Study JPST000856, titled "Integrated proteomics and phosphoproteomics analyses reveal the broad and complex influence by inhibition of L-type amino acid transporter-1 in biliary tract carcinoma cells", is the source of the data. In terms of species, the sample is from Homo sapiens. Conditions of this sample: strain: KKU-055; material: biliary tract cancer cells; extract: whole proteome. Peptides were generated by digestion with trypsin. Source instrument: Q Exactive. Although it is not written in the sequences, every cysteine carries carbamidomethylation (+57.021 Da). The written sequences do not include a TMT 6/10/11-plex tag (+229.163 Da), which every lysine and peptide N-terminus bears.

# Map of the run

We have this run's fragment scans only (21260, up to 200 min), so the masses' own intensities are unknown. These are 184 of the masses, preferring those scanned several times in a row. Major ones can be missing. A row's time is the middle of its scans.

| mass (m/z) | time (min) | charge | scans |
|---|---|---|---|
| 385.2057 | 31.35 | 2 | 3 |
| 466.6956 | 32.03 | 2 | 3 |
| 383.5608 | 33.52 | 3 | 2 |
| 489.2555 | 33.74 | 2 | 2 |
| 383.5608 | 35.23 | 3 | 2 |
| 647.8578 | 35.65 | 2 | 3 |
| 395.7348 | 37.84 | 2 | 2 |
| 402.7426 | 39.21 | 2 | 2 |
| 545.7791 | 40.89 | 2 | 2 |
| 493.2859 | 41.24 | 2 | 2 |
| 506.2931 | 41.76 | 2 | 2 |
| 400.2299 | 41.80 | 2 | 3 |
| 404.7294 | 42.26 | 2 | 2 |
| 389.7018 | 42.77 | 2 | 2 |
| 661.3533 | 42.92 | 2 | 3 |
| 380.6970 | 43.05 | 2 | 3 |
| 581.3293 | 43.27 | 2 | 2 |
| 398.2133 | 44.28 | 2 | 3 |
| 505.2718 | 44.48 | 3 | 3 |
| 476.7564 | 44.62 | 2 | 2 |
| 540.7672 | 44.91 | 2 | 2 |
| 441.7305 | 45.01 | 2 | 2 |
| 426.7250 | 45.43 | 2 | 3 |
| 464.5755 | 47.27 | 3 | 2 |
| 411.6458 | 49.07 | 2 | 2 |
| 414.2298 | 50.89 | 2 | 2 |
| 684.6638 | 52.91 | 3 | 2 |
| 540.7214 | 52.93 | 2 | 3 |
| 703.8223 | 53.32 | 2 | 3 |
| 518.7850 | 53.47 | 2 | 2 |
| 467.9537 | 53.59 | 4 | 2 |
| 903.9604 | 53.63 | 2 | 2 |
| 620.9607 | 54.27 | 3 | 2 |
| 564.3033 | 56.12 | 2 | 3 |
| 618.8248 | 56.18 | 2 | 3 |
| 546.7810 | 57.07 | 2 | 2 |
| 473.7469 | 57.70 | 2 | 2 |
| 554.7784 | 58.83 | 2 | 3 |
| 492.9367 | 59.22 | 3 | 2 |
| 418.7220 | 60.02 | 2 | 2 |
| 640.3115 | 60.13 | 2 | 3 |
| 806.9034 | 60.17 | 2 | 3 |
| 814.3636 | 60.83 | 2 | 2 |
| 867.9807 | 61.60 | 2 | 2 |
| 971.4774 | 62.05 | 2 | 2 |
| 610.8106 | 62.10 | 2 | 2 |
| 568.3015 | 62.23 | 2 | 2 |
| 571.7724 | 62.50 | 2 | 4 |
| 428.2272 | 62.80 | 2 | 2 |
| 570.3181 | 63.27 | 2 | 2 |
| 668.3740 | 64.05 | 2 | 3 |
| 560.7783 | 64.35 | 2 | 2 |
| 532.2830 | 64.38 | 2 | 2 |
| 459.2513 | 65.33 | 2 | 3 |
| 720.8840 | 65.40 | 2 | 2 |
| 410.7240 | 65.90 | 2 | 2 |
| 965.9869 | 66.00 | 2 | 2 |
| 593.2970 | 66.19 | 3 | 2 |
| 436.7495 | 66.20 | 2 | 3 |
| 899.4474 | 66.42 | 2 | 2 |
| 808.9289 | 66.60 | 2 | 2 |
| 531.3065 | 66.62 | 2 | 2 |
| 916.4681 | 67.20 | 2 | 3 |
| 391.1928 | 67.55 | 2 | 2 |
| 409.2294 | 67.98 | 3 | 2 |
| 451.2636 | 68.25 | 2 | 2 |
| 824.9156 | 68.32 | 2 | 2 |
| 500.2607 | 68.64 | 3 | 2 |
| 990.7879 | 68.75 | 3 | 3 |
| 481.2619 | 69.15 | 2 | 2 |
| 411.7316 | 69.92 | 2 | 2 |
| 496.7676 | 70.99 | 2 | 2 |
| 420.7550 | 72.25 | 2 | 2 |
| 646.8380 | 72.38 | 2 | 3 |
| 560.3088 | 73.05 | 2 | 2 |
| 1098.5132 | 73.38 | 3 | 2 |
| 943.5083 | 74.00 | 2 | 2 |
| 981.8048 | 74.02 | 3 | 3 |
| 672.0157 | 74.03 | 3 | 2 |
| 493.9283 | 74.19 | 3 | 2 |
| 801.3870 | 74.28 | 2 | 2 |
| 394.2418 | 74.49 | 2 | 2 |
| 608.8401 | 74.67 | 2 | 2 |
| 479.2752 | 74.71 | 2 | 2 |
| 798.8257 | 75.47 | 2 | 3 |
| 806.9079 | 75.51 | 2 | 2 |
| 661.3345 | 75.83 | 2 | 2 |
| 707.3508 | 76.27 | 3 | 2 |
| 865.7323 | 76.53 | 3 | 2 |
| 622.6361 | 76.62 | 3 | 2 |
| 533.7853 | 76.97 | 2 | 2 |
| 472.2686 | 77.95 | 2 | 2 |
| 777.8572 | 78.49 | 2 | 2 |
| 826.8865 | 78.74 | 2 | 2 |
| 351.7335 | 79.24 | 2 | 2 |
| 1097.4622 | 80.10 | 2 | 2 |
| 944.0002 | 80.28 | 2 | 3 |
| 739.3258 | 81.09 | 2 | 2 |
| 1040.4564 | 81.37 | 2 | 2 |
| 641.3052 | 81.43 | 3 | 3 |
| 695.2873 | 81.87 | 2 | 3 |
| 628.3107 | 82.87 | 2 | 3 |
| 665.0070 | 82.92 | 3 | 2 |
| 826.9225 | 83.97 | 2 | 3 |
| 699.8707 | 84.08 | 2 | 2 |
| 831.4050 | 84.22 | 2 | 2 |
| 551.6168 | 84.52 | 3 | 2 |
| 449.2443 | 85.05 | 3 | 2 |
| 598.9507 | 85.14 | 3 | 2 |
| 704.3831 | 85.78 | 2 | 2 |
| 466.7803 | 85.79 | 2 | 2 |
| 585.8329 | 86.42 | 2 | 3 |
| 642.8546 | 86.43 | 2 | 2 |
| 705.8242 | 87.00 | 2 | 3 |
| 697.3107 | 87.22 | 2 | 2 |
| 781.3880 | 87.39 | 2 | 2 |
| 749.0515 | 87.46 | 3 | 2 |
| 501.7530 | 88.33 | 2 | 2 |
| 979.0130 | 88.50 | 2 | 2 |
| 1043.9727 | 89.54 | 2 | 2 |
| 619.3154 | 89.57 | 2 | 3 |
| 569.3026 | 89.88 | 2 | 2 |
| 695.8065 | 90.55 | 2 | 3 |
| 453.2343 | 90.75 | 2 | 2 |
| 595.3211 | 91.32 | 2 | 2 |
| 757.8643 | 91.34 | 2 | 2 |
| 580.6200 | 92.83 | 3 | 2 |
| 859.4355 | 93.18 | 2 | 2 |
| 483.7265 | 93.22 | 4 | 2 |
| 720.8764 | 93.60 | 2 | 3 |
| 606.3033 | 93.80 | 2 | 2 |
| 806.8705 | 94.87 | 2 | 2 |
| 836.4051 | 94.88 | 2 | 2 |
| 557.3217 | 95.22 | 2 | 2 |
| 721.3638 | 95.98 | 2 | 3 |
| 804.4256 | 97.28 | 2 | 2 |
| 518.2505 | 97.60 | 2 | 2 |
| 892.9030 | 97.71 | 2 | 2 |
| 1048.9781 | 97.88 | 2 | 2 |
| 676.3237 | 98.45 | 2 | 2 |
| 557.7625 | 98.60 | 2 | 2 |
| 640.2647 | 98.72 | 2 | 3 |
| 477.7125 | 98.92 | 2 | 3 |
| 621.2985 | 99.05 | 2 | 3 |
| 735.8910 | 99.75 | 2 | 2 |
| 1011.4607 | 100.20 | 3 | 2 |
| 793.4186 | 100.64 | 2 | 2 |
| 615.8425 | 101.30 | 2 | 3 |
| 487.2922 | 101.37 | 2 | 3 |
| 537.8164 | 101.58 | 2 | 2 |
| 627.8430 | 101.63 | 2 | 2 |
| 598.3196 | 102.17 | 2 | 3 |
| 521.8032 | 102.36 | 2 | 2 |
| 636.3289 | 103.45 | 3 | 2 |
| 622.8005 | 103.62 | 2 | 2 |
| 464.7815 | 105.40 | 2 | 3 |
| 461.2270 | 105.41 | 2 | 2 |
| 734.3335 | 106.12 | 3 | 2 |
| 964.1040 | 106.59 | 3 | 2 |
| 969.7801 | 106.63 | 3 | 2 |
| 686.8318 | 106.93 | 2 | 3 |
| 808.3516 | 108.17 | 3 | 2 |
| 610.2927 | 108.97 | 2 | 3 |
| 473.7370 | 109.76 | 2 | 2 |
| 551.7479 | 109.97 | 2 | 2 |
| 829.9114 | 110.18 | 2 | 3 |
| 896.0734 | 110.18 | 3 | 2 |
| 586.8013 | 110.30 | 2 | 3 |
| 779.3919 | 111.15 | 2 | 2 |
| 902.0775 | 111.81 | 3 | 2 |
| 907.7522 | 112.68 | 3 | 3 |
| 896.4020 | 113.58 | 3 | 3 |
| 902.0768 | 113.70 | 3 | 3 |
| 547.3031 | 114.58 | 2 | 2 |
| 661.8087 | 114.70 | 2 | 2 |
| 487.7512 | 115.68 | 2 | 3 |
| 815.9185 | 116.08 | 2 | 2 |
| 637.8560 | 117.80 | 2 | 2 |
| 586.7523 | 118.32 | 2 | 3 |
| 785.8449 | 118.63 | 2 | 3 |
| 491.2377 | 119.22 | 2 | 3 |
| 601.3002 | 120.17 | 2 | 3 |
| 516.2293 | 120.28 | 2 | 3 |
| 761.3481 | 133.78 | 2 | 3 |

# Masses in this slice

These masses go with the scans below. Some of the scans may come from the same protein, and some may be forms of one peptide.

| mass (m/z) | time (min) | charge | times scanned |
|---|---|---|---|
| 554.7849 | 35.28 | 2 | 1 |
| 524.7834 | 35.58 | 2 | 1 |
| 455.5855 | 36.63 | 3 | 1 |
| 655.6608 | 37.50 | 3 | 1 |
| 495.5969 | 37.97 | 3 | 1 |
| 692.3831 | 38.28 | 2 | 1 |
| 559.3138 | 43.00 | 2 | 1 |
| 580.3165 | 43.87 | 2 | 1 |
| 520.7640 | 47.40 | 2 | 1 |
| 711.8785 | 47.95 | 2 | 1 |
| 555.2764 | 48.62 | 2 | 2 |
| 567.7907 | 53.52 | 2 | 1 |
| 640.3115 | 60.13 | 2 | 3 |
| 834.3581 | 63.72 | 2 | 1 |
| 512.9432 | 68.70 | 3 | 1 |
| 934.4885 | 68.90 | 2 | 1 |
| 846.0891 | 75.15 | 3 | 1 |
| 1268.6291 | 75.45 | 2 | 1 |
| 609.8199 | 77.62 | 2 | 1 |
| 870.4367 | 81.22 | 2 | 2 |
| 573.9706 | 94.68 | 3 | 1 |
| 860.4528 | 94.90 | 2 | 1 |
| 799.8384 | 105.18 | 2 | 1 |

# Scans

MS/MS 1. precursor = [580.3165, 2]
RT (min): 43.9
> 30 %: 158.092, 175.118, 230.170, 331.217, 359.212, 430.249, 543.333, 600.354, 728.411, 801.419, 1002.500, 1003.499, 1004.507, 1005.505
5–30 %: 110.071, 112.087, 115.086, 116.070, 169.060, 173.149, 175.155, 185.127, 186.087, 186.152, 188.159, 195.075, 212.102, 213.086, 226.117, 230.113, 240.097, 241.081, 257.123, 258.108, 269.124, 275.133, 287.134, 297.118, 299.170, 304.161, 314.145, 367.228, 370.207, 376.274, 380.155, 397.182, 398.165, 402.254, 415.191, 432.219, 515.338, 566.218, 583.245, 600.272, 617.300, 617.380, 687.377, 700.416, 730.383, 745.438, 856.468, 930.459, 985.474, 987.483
Leading candidate: EALGQQER
Confidence in the match: 99%
Source protein: Centrosomal protein of 131 kDa (CEP131, Q9UPN4)
Ion assignments:
* 175.118 = y1
* 304.161 = y2
* 432.219 = y3
* 617.300 = y5
* 730.383 = y6
* 801.419 = y7
* 359.212 = b1
* 430.249 = b2
* 543.333 = b3
* 600.354 = b4
* 728.411 = b5
* 856.468 = b6
* 158.092 = y1-NH3
* 287.134 = y2-NH3
* 415.191 = y3-NH3
* 600.272 = y5-NH3
* 331.217 = a1
* 402.254 = a2
* 515.338 = a3
* 700.416 = a5
* 185.127 = int. AL
* 186.087 = int. GQ
* 230.113 = int. QE-CO
* 240.097 = int. QE-H2O
* 257.123 = int. QQ
* 258.108 = int. QE
* 299.170 = int. LGQ
* 314.145 = int. GQQ
* 370.207 = int. ALGQ
* 112.087 = imm R-NH3
* 230.170 = whole tag

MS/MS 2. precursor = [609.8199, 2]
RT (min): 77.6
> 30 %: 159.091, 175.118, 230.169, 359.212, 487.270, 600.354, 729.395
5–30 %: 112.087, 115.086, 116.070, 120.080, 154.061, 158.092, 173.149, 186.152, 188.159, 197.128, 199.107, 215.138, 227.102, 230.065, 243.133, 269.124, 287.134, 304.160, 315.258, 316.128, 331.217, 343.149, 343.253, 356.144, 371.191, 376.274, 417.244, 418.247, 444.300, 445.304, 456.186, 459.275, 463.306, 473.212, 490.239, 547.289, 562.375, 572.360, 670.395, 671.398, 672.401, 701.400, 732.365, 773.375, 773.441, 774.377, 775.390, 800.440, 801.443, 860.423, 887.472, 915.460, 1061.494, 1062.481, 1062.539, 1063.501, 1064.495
Leading candidate: EQLEWER
Confidence in the match: 99%
Source protein: Protein enabled homolog (ENAH, Q8N8S7)
Ion assignments:
* 175.118 = y1
* 304.160 = y2
* 490.239 = y3
* 732.365 = y5
* 860.423 = y6
* 359.212 = b1
* 487.270 = b2
* 600.354 = b3
* 729.395 = b4
* 158.092 = y1-NH3
* 287.134 = y2-NH3
* 473.212 = y3-NH3
* 331.217 = a1
* 459.275 = a2
* 572.360 = a3
* 701.400 = a4
* 215.138 = int. LE-CO
* 243.133 = int. LE
* 316.128 = int. EW
* 371.191 = int. QLE
* 112.087 = imm R-NH3
* 159.091 = imm W
* 230.169 = whole tag

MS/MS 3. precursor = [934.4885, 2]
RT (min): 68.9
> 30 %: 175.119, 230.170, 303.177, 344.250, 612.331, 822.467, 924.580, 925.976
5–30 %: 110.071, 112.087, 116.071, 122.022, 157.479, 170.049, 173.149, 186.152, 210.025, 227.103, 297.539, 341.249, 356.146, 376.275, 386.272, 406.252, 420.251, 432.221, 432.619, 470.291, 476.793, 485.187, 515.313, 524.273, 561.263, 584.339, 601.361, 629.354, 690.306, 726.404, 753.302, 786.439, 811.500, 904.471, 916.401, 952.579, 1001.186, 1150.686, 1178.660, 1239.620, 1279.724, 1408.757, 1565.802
Leading candidate: RENPLLPEEEEQR
Confidence in the match: 99%
Source protein: Eukaryotic translation initiation factor 4 gamma 2 (EIF4G2, P78344)
Ion assignments:
* 175.119 = y1
* 303.177 = y2
* 432.221 = y3
* 561.263 = y4
* 690.306 = y5
* 916.401 = y7
* 1239.620 = y10
* 386.272 = b1
* 515.313 = b2
* 629.354 = b3
* 726.404 = b4
* 952.579 = b6
* 476.793 = b6^2
* 1565.802 = b11
* 612.331 = b3-NH3
* 822.467 = b5-NH3
* 601.361 = a3
* 924.580 = a6
* 925.976 = prec-NH3^2
* 227.103 = int. PE
* 356.146 = int. PEE
* 485.187 = int. PEEE
* 112.087 = imm R-NH3
* 230.170 = whole tag

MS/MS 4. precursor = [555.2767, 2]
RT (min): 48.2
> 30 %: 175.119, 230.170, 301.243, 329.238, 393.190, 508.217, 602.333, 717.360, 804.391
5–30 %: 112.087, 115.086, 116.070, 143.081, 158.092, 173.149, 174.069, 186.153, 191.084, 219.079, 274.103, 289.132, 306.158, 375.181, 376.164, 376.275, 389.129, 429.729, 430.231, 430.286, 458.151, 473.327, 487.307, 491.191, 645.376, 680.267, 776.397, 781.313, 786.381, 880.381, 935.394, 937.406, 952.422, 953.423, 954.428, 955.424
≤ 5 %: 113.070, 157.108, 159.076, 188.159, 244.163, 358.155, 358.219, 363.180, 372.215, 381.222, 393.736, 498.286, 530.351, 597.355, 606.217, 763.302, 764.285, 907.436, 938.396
Leading candidate: VTGDDSMR
Confidence in the match: 99%
Source protein: Filamin-A (FLNA, P21333)
Ion assignments:
* 175.119 = y1
* 306.158 = y2
* 393.190 = y3
* 508.217 = y4
* 680.267 = y6
* 781.313 = y7
* 329.238 = b1
* 430.286 = b2
* 487.307 = b3
* 602.333 = b4
* 717.360 = b5
* 804.391 = b6
* 157.108 = y1-H2O
* 158.092 = y1-NH3
* 289.132 = y2-NH3
* 375.181 = y3-H2O
* 376.164 = y3-NH3
* 491.191 = y4-NH3
* 606.217 = y5-NH3
* 763.302 = y7-H2O
* 764.285 = y7-NH3
* 786.381 = b6-H2O
* 301.243 = a1
* 776.397 = a6
* 159.076 = int. TG
* 191.084 = int. SM-CO
* 219.079 = int. SM
* 274.103 = int. TGD
* 389.129 = int. TGDD
* 112.087 = imm R-NH3
* 230.170 = whole tag

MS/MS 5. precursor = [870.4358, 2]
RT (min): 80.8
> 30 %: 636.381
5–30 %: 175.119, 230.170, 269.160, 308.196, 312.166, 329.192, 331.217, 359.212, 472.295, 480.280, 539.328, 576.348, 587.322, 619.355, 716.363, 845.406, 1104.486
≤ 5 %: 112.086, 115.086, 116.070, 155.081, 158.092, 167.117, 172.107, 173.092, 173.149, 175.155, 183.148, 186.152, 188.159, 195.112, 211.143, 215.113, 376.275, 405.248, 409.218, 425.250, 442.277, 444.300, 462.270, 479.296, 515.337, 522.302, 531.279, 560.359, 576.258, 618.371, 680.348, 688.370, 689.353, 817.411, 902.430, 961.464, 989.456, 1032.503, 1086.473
Leading candidate: ELDEEGSDPPLPGR
Confidence in the match: 99%
Source protein: Protein cholesin (CHLSN, Q9BRJ6)
Ion assignments:
* 175.119 = y1
* 329.192 = y3
* 442.277 = y4
* 539.328 = y5
* 636.381 = y6
* 359.212 = b1
* 472.295 = b2
* 587.322 = b3
* 716.363 = b4
* 845.406 = b5
* 902.430 = b6
* 989.456 = b7
* 1104.486 = b8
* 158.092 = y1-NH3
* 215.113 = y2-NH3
* 312.166 = y3-NH3
* 425.250 = y4-NH3
* 522.302 = y5-NH3
* 619.355 = y6-NH3
* 1086.473 = b8-H2O
* 331.217 = a1
* 444.300 = a2
* 688.370 = a4
* 817.411 = a5
* 961.464 = a7
* 155.081 = int. PG
* 167.117 = int. PP-CO
* 183.148 = int. PL-CO
* 195.112 = int. PP
* 211.143 = int. PL
* 308.196 = int. PPL
* 405.248 = int. PPLP
* 462.270 = int. PPLPG
* 112.086 = imm R-NH3
* 230.170 = whole tag

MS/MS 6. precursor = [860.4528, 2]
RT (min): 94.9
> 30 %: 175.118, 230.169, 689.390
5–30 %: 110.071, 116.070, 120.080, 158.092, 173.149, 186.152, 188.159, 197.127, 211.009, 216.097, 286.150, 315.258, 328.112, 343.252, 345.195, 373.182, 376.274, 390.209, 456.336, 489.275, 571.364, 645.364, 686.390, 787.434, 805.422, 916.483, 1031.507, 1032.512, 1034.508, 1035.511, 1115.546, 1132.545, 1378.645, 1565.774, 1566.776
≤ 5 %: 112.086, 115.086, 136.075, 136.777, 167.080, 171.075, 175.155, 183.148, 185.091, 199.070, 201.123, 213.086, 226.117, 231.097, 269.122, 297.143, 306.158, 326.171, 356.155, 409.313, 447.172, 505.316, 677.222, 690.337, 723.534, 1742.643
Leading candidate: ILDDTEDTVVSQR
Confidence in the match: 99%
Source protein: RNA-binding protein 34 (RBM34, P42696)
Ion assignments:
* 175.118 = y1
* 390.209 = y3
* 489.275 = y4
* 689.390 = y6
* 345.195 = y6^2
* 1034.508 = y9
* 343.252 = b1
* 456.336 = b2
* 571.364 = b3
* 686.390 = b4
* 787.434 = b5
* 916.483 = b6
* 1031.507 = b7
* 1132.545 = b8
* 158.092 = y1-NH3
* 286.150 = y2-NH3
* 373.182 = y3-NH3
* 315.258 = a1
* 201.123 = int. TV
* 213.086 = int. TE-H2O
* 216.097 = int. SQ
* 231.097 = int. TE
* 447.172 = int. TEDT
* 112.086 = imm R-NH3
* 230.169 = whole tag
* 1032.512 = b7 13C
* 1035.511 = y9 13C

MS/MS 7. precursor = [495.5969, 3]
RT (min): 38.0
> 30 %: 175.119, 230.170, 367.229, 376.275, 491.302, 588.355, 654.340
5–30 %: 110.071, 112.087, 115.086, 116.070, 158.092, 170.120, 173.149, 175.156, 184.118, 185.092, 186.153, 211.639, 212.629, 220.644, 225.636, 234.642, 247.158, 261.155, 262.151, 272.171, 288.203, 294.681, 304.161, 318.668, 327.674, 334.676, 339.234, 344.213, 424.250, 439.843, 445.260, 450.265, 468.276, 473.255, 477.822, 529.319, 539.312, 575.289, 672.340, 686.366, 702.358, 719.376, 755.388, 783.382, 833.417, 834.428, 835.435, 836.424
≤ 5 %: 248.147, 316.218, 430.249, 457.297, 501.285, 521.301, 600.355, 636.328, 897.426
Leading candidate: HTADENPDK
Confidence in the match: 99%
Source protein: Protein ECT2 (ECT2, Q9H8V3)
Ion assignments:
* 376.275 = y1
* 491.302 = y2
* 588.355 = y3
* 294.681 = y3^2
* 367.229 = b1
* 184.118 = b1^2
* 468.276 = b2
* 234.642 = b2^2
* 539.312 = b3
* 654.340 = b4
* 327.674 = b4^2
* 783.382 = b5
* 897.426 = b6
* 450.265 = b2-H2O
* 225.636 = b2-H2O^2
* 521.301 = b3-H2O
* 261.155 = b3-H2O^2
* 636.328 = b4-H2O
* 318.668 = b4-H2O^2
* 339.234 = a1
* 755.388 = a5
* 110.071 = imm H
* 230.170 = whole tag

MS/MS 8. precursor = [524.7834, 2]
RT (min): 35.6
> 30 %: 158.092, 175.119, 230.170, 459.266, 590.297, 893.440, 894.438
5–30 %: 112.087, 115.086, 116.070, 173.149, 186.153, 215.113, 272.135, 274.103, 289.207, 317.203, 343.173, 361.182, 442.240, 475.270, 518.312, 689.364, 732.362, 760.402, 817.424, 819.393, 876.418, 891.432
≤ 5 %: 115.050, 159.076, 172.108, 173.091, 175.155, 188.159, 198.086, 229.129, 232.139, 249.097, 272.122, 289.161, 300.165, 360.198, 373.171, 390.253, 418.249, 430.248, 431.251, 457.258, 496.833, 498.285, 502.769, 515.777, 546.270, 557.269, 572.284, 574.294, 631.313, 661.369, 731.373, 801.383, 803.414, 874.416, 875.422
Leading candidate: STGDVAGGR
Confidence in the match: 99%
Source protein: Dipeptidyl peptidase 3 (DPP3, Q9NY33)
Ion assignments:
* 175.119 = y1
* 232.139 = y2
* 289.161 = y3
* 360.198 = y4
* 459.266 = y5
* 574.294 = y6
* 631.313 = y7
* 732.362 = y8
* 317.203 = b1
* 418.249 = b2
* 475.270 = b3
* 590.297 = b4
* 689.364 = b5
* 760.402 = b6
* 817.424 = b7
* 158.092 = y1-NH3
* 215.113 = y2-NH3
* 272.135 = y3-NH3
* 343.173 = y4-NH3
* 442.240 = y5-NH3
* 557.269 = y6-NH3
* 457.258 = b3-H2O
* 572.284 = b4-H2O
* 289.207 = a1
* 390.253 = a2
* 661.369 = a5
* 515.777 = prec-H2O^2
* 115.050 = int. GG
* 159.076 = int. TG
* 272.122 = int. GDV
* 274.103 = int. TGD
* 373.171 = int. TGDV
* 112.087 = imm R-NH3
* 230.170 = whole tag

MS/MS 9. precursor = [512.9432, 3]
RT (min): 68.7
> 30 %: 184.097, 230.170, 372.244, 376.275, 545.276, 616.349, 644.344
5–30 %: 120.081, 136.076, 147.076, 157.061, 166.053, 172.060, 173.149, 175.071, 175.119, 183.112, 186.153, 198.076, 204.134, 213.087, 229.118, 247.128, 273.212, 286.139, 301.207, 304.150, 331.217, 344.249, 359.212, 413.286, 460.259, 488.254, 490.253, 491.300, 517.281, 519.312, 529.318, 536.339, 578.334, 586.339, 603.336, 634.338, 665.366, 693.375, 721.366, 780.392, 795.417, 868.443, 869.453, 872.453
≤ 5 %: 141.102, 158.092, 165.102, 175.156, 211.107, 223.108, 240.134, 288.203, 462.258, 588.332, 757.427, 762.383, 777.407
Leading candidate: EEGVIDSSDK
Confidence in the match: 99%
Source protein: Eukaryotic translation initiation factor 5 (EIF5, P55010)
Ion assignments:
* 376.275 = y1
* 491.300 = y2
* 578.334 = y3
* 665.366 = y4
* 780.392 = y5
* 359.212 = b1
* 488.254 = b2
* 545.276 = b3
* 644.344 = b4
* 757.427 = b5
* 872.453 = b6
* 762.383 = y5-H2O
* 331.217 = a1
* 460.259 = a2
* 517.281 = a3
* 616.349 = a4
* 286.139 = int. EGV
* 230.170 = whole tag

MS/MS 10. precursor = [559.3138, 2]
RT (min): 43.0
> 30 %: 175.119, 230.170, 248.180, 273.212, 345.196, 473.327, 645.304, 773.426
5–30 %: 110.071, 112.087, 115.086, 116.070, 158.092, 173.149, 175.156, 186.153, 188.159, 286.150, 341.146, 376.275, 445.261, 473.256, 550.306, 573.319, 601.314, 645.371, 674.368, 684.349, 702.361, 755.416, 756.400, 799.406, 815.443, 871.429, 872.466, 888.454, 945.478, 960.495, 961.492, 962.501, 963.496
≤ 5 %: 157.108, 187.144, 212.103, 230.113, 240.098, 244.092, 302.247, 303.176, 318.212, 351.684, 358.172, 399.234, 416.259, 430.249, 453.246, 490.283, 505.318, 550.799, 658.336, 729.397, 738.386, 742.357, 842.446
Leading candidate: N(deam)QQTIGAR
Confidence in the match: 99%
Source protein: eIF5-mimic protein 2 (BZW1, Q7L1Q6)
Ion assignments:
* 175.119 = y1
* 303.176 = y3
* 416.259 = y4
* 645.371 = y6
* 773.426 = y7
* 345.196 = b1
* 473.256 = b2
* 601.314 = b3
* 702.361 = b4
* 815.443 = b5
* 872.466 = b6
* 157.108 = y1-H2O
* 158.092 = y1-NH3
* 286.150 = y3-NH3
* 399.234 = y4-NH3
* 755.416 = y7-H2O
* 756.400 = y7-NH3
* 684.349 = b4-H2O
* 445.261 = a2
* 573.319 = a3
* 674.368 = a4
* 550.306 = prec-H2O^2
* 550.799 = prec-NH3^2
* 212.103 = int. QT-H2O
* 230.113 = int. QT
* 358.172 = int. QQT
* 112.087 = imm R-NH3
* 230.170 = whole tag

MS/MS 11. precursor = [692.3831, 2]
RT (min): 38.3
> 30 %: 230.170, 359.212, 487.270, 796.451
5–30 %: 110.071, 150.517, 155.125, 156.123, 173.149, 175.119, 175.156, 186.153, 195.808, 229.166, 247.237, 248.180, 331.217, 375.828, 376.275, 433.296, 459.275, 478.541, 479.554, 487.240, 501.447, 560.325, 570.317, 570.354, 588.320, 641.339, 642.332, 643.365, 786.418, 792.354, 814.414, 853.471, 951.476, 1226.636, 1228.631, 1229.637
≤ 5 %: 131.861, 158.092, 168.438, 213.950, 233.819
Leading candidate: EQTPEHGK
Confidence in the match: 99%
Source protein: Ribosomal L1 domain-containing protein 1 (RSL1D1, O76021)
Ion assignments:
* 376.275 = y1
* 433.296 = y2
* 570.354 = y3
* 796.451 = y5
* 359.212 = b1
* 487.270 = b2
* 588.320 = b3
* 814.414 = b5
* 951.476 = b6
* 331.217 = a1
* 459.275 = a2
* 560.325 = a3
* 786.418 = a5
* 110.071 = imm H
* 230.170 = whole tag

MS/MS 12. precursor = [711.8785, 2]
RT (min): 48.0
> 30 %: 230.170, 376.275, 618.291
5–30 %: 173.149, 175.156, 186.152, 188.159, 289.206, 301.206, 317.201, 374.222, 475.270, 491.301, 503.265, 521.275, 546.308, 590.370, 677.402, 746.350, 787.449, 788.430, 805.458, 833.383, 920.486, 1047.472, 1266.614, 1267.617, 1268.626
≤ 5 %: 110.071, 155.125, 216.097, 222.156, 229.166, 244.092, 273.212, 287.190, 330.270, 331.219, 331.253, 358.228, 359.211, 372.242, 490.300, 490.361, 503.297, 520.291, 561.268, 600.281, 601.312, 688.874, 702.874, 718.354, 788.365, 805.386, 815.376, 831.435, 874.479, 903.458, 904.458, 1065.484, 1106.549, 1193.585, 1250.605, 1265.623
Leading candidate: SGEN(deam)QSVDK
Confidence in the match: 99%
Source protein: FMR1-interacting protein NUFIP2 (NUFIP2, Q7Z417)
Ion assignments:
* 376.275 = y1
* 491.301 = y2
* 590.370 = y3
* 677.402 = y4
* 805.458 = y5
* 920.486 = y6
* 1106.549 = y8
* 317.201 = b1
* 374.222 = b2
* 503.265 = b3
* 618.291 = b4
* 746.350 = b5
* 833.383 = b6
* 1047.472 = b8
* 787.449 = y5-H2O
* 788.430 = y5-NH3
* 903.458 = y6-NH3
* 600.281 = b4-H2O
* 815.376 = b6-H2O
* 289.206 = a1
* 475.270 = a3
* 718.354 = a5
* 805.386 = a6
* 702.874 = prec-H2O^2
* 216.097 = int. QS
* 244.092 = int. N(deam)Q
* 230.170 = whole tag

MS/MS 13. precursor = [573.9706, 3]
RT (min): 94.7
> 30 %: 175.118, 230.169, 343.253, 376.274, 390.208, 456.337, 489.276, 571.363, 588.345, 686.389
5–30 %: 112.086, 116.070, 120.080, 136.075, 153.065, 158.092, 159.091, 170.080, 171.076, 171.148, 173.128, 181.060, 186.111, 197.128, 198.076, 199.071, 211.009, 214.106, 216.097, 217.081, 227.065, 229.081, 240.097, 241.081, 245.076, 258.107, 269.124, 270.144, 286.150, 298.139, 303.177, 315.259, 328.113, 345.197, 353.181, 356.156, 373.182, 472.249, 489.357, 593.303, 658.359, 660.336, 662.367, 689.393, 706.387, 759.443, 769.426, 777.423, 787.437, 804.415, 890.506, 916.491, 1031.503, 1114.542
Same neutral mass as scan 6, in a different charge state and at about the same time. Shared peaks include scan 6's b4, b5, b7, y1, y3, y4, y6 and y6^2.
Leading candidate: ILDDTEDTVVSQR
Confidence in the match: 99%
Source protein: RNA-binding protein 34 (RBM34, P42696)
Ion assignments:
* 175.118 = y1
* 303.177 = y2
* 390.208 = y3
* 489.276 = y4
* 588.345 = y5
* 689.393 = y6
* 345.197 = y6^2
* 804.415 = y7
* 343.253 = b1
* 456.337 = b2
* 571.363 = b3
* 686.389 = b4
* 787.437 = b5
* 1031.503 = b7
* 158.092 = y1-NH3
* 286.150 = y2-NH3
* 373.182 = y3-NH3
* 472.249 = y4-NH3
* 769.426 = b5-H2O
* 1114.542 = b8-H2O
* 315.259 = a1
* 759.443 = a5
* 199.071 = int. DT-H2O
* 216.097 = int. SQ
* 217.081 = int. DT
* 227.065 = int. ED-H2O
* 245.076 = int. ED
* 112.086 = imm R-NH3
* 230.169 = whole tag

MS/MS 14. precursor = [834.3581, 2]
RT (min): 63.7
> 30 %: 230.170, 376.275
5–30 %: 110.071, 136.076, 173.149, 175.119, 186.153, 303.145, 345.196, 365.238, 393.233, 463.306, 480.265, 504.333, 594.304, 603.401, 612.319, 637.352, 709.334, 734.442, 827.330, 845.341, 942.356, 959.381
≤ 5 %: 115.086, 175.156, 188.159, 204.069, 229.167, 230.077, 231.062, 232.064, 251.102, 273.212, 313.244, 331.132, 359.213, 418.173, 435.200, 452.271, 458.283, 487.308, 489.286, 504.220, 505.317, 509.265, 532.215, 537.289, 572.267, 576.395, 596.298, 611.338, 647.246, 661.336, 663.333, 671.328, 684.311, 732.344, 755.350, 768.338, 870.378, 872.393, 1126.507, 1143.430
Leading candidate: YSGGN(deam)YRDNYDN
Confidence in the match: 99%
Source protein: RNA-binding protein 3 (RBM3, P98179)
Ion assignments:
* 959.381 = y7
* 393.233 = b1
* 480.265 = b2
* 537.289 = b3
* 594.304 = b4
* 709.334 = b5
* 872.393 = b6
* 572.267 = b8^2
* 768.338 = b11^2
* 230.077 = y2-H2O
* 231.062 = y2-NH3
* 942.356 = y7-NH3
* 1126.507 = b8-NH3
* 365.238 = a1
* 452.271 = a2
* 435.200 = int. N(deam)YR
* 136.076 = imm Y
* 230.170 = whole tag

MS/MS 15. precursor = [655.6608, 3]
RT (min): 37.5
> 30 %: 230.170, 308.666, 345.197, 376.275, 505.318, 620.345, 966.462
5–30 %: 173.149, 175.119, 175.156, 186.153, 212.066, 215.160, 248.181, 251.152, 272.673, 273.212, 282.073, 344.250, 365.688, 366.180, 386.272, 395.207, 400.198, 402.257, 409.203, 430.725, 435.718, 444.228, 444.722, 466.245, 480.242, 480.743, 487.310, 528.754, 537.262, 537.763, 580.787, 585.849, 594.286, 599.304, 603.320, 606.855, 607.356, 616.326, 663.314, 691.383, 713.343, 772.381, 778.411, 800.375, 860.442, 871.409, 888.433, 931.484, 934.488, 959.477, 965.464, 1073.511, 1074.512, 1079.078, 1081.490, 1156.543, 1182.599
Leading candidate: RDDNSAANNSAN(deam)EK
Confidence in the match: 99%
Source protein: Eukaryotic translation initiation factor 4 gamma 2 (EIF4G2, P78344)
Ion assignments:
* 376.275 = y1
* 505.318 = y2
* 620.345 = y3
* 691.383 = y4
* 778.411 = y5
* 386.272 = b1
* 251.152 = b2^2
* 616.326 = b3
* 308.666 = b3^2
* 365.688 = b4^2
* 409.203 = b5^2
* 888.433 = b6
* 444.722 = b6^2
* 959.477 = b7
* 480.242 = b7^2
* 1073.511 = b8
* 537.262 = b8^2
* 594.286 = b9^2
* 487.310 = y2-H2O
* 603.320 = y3-NH3
* 599.304 = b3-NH3
* 713.343 = b4-NH3
* 800.375 = b5-NH3
* 400.198 = b5-H2O^2
* 871.409 = b6-NH3
* 435.718 = b6-H2O^2
* 528.754 = b8-NH3^2
* 860.442 = a6
* 931.484 = a7
* 230.170 = whole tag
* 480.743 = b7^2 13C
* 1074.512 = b8 13C

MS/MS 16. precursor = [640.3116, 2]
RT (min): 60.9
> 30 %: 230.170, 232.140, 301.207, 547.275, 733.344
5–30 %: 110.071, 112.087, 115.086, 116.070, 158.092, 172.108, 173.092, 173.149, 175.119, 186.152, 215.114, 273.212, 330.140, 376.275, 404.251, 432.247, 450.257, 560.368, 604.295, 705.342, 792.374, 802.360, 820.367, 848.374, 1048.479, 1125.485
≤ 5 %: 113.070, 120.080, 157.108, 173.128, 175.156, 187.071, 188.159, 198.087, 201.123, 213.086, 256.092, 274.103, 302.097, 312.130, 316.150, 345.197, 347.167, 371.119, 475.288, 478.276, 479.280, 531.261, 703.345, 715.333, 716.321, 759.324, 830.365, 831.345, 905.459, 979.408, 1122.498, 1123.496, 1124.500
Leading candidate: AMN(deam)GESLDGR
Confidence in the match: 99%
Source protein: RNA-binding protein 3 (RBM3, P98179)
Ion assignments:
* 175.119 = y1
* 232.140 = y2
* 347.167 = y3
* 848.374 = y8
* 979.408 = y9
* 301.207 = b1
* 432.247 = b2
* 547.275 = b3
* 604.295 = b4
* 733.344 = b5
* 820.367 = b6
* 1048.479 = b8
* 157.108 = y1-H2O
* 158.092 = y1-NH3
* 215.114 = y2-NH3
* 330.140 = y3-NH3
* 830.365 = y8-H2O
* 831.345 = y8-NH3
* 715.333 = b5-H2O
* 802.360 = b6-H2O
* 273.212 = a1
* 404.251 = a2
* 705.342 = a5
* 792.374 = a6
* 173.128 = int. SL-CO
* 187.071 = int. GE
* 201.123 = int. SL
* 256.092 = int. GES-H2O
* 274.103 = int. GES
* 302.097 = int. N(deam)GE
* 316.150 = int. SLD
* 112.087 = imm R-NH3
* 230.170 = whole tag

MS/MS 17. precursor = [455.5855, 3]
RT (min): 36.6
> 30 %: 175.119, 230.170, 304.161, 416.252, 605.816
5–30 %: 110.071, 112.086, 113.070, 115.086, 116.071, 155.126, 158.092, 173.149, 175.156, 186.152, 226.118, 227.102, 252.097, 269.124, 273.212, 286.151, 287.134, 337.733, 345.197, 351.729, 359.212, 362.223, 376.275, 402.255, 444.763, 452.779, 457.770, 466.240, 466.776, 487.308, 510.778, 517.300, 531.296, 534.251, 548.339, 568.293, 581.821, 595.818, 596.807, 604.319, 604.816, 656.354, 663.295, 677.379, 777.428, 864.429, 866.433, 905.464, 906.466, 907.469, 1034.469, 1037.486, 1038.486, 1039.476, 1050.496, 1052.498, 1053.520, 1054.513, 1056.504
Leading candidate: DKETEER
Confidence in the match: 99%
Source protein: Splicing regulator SDE2 (SDE2, Q6IQ49)
Ion assignments:
* 175.119 = y1
* 304.161 = y2
* 534.251 = y4
* 663.295 = y5
* 510.778 = y6^2
* 345.197 = b1
* 351.729 = b2^2
* 416.252 = b3^2
* 466.776 = b4^2
* 531.296 = b5^2
* 595.818 = b6^2
* 158.092 = y1-NH3
* 286.151 = y2-H2O
* 287.134 = y2-NH3
* 457.770 = b4-H2O^2
* 112.086 = imm R-NH3
* 230.170 = whole tag

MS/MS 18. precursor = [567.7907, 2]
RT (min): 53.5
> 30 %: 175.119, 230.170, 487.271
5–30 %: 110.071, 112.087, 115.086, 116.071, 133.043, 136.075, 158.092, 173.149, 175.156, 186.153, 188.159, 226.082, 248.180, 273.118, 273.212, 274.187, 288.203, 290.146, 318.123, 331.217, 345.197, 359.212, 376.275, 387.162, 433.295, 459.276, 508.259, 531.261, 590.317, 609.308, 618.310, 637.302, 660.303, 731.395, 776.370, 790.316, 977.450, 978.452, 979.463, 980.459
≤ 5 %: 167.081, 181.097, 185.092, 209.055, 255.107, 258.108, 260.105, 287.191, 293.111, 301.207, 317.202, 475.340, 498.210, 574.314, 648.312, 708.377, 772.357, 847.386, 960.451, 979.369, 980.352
Leading candidate: EQMINDR
Confidence in the match: 99%
Source protein: Anaphase-promoting complex subunit CDC26 (CDC26, Q8NHZ8)
Ion assignments:
* 175.119 = y1
* 290.146 = y2
* 648.312 = y5
* 776.370 = y6
* 359.212 = b1
* 487.271 = b2
* 618.310 = b3
* 731.395 = b4
* 158.092 = y1-NH3
* 273.118 = y2-NH3
* 387.162 = y3-NH3
* 331.217 = a1
* 459.276 = a2
* 590.317 = a3
* 112.087 = imm R-NH3
* 230.170 = whole tag

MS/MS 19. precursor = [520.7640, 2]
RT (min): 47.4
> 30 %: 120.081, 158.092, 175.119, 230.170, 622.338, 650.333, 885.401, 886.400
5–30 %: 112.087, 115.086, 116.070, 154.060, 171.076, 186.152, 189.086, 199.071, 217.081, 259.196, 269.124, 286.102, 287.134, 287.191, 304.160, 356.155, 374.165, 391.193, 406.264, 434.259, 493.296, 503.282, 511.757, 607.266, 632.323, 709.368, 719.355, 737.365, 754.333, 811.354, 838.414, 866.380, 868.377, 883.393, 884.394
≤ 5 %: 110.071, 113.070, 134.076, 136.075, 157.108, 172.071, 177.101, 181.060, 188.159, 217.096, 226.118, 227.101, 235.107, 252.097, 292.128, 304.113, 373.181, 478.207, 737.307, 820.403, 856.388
Leading candidate: GFSESER
Confidence in the match: 99%
Source protein: eIF5-mimic protein 2 (BZW1, Q7L1Q6)
Ion assignments:
* 175.119 = y1
* 304.160 = y2
* 391.193 = y3
* 607.266 = y5
* 754.333 = y6
* 287.191 = b1
* 434.259 = b2
* 650.333 = b4
* 737.365 = b5
* 157.108 = y1-H2O
* 158.092 = y1-NH3
* 287.134 = y2-NH3
* 373.181 = y3-H2O
* 374.165 = y3-NH3
* 737.307 = y6-NH3
* 503.282 = b3-H2O
* 632.323 = b4-H2O
* 719.355 = b5-H2O
* 259.196 = a1
* 406.264 = a2
* 493.296 = a3
* 622.338 = a4
* 709.368 = a5
* 511.757 = prec-H2O^2
* 189.086 = int. SE-CO
* 199.071 = int. SE-H2O
* 217.081 = int. SE
* 217.096 = int. FS-H2O
* 235.107 = int. FS
* 286.102 = int. SES-H2O
* 304.113 = int. SES
* 112.087 = imm R-NH3
* 120.081 = imm F
* 230.170 = whole tag

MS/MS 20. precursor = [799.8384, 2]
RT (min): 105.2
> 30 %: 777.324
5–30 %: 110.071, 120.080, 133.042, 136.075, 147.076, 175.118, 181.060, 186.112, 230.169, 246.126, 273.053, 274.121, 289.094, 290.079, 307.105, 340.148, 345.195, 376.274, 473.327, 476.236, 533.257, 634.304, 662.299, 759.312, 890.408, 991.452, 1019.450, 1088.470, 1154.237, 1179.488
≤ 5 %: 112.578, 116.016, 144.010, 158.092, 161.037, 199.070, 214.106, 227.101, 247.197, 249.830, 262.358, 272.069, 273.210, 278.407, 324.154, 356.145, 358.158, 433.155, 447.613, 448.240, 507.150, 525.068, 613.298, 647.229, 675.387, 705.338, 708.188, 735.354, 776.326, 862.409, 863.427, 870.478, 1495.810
Leading candidate: DMGEDLECLCQ
Confidence in the match: 99%
Source protein: Eukaryotic translation initiation factor 4 gamma 2 (EIF4G2, P78344)
Ion assignments:
* 147.076 = y1
* 307.105 = y2
* 345.195 = b1
* 476.236 = b2
* 533.257 = b3
* 662.299 = b4
* 777.324 = b5
* 890.408 = b6
* 1019.450 = b7
* 1179.488 = b8
* 289.094 = y2-H2O
* 290.079 = y2-NH3
* 759.312 = b5-H2O
* 448.240 = a2
* 634.304 = a4
* 862.409 = a6
* 991.452 = a7
* 246.126 = int. CL-CO
* 274.121 = int. CL
* 340.148 = int. EDL-H2O
* 358.158 = int. EDL
* 133.042 = imm C(cam)
* 230.169 = whole tag

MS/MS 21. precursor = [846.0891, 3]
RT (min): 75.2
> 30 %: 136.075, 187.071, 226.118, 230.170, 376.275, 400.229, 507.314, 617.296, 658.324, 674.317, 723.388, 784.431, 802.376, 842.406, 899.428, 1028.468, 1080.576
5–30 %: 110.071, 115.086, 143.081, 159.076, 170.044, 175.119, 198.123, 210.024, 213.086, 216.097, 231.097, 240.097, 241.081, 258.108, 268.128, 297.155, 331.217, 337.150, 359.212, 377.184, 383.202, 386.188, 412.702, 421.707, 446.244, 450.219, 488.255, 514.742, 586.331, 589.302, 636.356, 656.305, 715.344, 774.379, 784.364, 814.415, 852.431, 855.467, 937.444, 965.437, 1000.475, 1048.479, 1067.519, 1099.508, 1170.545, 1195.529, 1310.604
Leading candidate: EEEGPAGEAAASQPQAPTSVPGAR
Confidence in the match: 99%
Source protein: DNA polymerase epsilon subunit 4 (POLE4, Q9NR33)
Ion assignments:
* 175.119 = y1
* 400.229 = y4
* 586.331 = y6
* 784.431 = y8
* 855.467 = y9
* 1080.576 = y11
* 359.212 = b1
* 488.255 = b2
* 617.296 = b3
* 674.317 = b4
* 842.406 = b6
* 899.428 = b7
* 1028.468 = b8
* 1099.508 = b9
* 1170.545 = b10
* 383.202 = y4-NH3
* 656.305 = b4-H2O
* 1310.604 = b12-H2O
* 331.217 = a1
* 589.302 = a3
* 814.415 = a6
* 1000.475 = a8
* 115.086 = int. AA-CO
* 143.081 = int. AA
* 159.076 = int. AS
* 187.071 = int. EG
* 198.123 = int. QP-CO
* 216.097 = int. SQ
* 226.118 = int. QP
* 240.097 = int. AGE-H2O
* 258.108 = int. AGE
* 297.155 = int. PQA
* 230.170 = whole tag

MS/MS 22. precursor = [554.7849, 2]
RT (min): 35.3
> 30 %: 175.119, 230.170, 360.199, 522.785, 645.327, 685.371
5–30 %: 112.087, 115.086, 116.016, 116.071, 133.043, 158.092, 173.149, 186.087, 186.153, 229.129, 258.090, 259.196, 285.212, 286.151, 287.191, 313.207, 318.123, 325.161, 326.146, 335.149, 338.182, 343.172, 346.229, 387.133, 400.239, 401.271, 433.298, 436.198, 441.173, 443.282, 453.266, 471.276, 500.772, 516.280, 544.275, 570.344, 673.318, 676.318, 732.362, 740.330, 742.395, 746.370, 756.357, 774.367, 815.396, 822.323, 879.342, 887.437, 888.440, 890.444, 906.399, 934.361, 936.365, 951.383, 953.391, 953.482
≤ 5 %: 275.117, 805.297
Leading candidate: M(ox)SAVDGQR
Confidence in the match: 98%
Source protein: DNA mismatch repair protein Msh2 (MSH2, P43246)
Ion assignments:
* 175.119 = y1
* 360.199 = y3
* 645.327 = y6
* 732.362 = y7
* 158.092 = y1-NH3
* 286.151 = y2-NH3
* 343.172 = y3-NH3
* 400.239 = b2-CH4SO
* 471.276 = b3-CH4SO
* 570.344 = b4-CH4SO
* 685.371 = b5-CH4SO
* 742.395 = b6-CH4SO
* 522.785 = prec-CH4SO^2
* 112.087 = imm R-NH3
* 230.170 = whole tag
Apparently also in the isolation window: GPCETCR, 2+, precursor 554.76. Ions: y2 335.149, y3 436.198, b3 544.275, b4 673.318, b5 774.367, y6 822.323

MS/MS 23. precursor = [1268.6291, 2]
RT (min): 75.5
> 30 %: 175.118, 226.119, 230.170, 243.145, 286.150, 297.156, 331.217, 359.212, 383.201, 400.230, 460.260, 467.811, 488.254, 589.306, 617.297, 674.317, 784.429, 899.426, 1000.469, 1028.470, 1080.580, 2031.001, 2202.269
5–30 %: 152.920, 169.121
Same neutral mass as scan 21, at another charge and at about the same time. The peaks in common include scan 21's b3, b4, b7, b8, y1, y4, y8 and y11.
Leading candidate: EEEGPAGEAAASQPQAPTSVPGAR
Confidence in the match: 90%
Source protein: DNA polymerase epsilon subunit 4 (POLE4, Q9NR33)
Ion assignments:
* 175.118 = y1
* 400.230 = y4
* 784.429 = y8
* 1080.580 = y11
* 359.212 = b1
* 488.254 = b2
* 617.297 = b3
* 674.317 = b4
* 899.426 = b7
* 1028.470 = b8
* 286.150 = y3-NH3
* 383.201 = y4-NH3
* 2031.001 = y22-H2O
* 331.217 = a1
* 460.260 = a2
* 589.306 = a3
* 1000.469 = a8
* 226.119 = int. QP
* 297.156 = int. PQA
* 230.170 = whole tag

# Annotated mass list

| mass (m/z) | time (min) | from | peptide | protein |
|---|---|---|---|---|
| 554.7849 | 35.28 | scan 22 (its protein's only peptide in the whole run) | M(ox)SAVDGQR | MSH2 (rests on one peptide) |
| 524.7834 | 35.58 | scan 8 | STGDVAGGR | DPP3 |
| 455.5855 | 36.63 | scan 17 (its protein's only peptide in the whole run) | DKETEER | SDE2 (rests on one peptide) |
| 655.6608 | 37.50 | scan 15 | RDDNSAANNSAN(deam)EK | EIF4G2 |
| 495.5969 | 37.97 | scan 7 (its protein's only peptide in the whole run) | HTADENPDK | ECT2 (rests on one peptide) |
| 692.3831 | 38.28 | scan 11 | EQTPEHGK | RSL1D1 |
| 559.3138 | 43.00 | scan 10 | N(deam)QQTIGAR | BZW1 |
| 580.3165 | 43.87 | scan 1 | EALGQQER | CEP131 |
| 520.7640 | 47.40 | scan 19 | GFSESER | BZW1 |
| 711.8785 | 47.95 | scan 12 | SGEN(deam)QSVDK | NUFIP2 |
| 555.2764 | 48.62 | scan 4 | VTGDDSMR | FLNA |
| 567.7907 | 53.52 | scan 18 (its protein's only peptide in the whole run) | EQMINDR | CDC26 (rests on one peptide) |
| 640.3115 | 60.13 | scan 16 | AMN(deam)GESLDGR | RBM3 |
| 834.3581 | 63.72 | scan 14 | YSGGN(deam)YRDNYDN | RBM3 |
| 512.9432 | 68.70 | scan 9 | EEGVIDSSDK | EIF5 |
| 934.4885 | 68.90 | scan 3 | RENPLLPEEEEQR | EIF4G2 |
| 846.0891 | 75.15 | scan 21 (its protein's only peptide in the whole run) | EEEGPAGEAAASQPQAPTSVPGAR | POLE4 (rests on one peptide) |
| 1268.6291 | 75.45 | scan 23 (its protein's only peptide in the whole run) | EEEGPAGEAAASQPQAPTSVPGAR | POLE4 (rests on one peptide) |
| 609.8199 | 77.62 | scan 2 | EQLEWER | ENAH |
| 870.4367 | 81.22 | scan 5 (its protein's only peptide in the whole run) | ELDEEGSDPPLPGR | CHLSN (rests on one peptide) |
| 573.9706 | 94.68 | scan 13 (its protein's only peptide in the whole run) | ILDDTEDTVVSQR | RBM34 (rests on one peptide) |
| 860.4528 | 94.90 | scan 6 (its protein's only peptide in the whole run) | ILDDTEDTVVSQR | RBM34 (rests on one peptide) |
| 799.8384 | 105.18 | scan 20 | DMGEDLECLCQ | EIF4G2 |

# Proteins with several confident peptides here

- Scans 3, 15 and 20: 3 peptides of Eukaryotic translation initiation factor 4 gamma 2 (EIF4G2, P78344). These scans cover residues 58-71, 188-200 and 246-256 of its 907 residues.
- Scans 10 and 19: 2 peptides of eIF5-mimic protein 2 (BZW1, Q7L1Q6). These scans cover residues 141-147 and 247-254 of its 419 residues.
- Scans 14 and 16: 2 peptides of RNA-binding protein 3 (RBM3, P98179). These scans cover residues 66-75 and 146-157 of its 157 residues.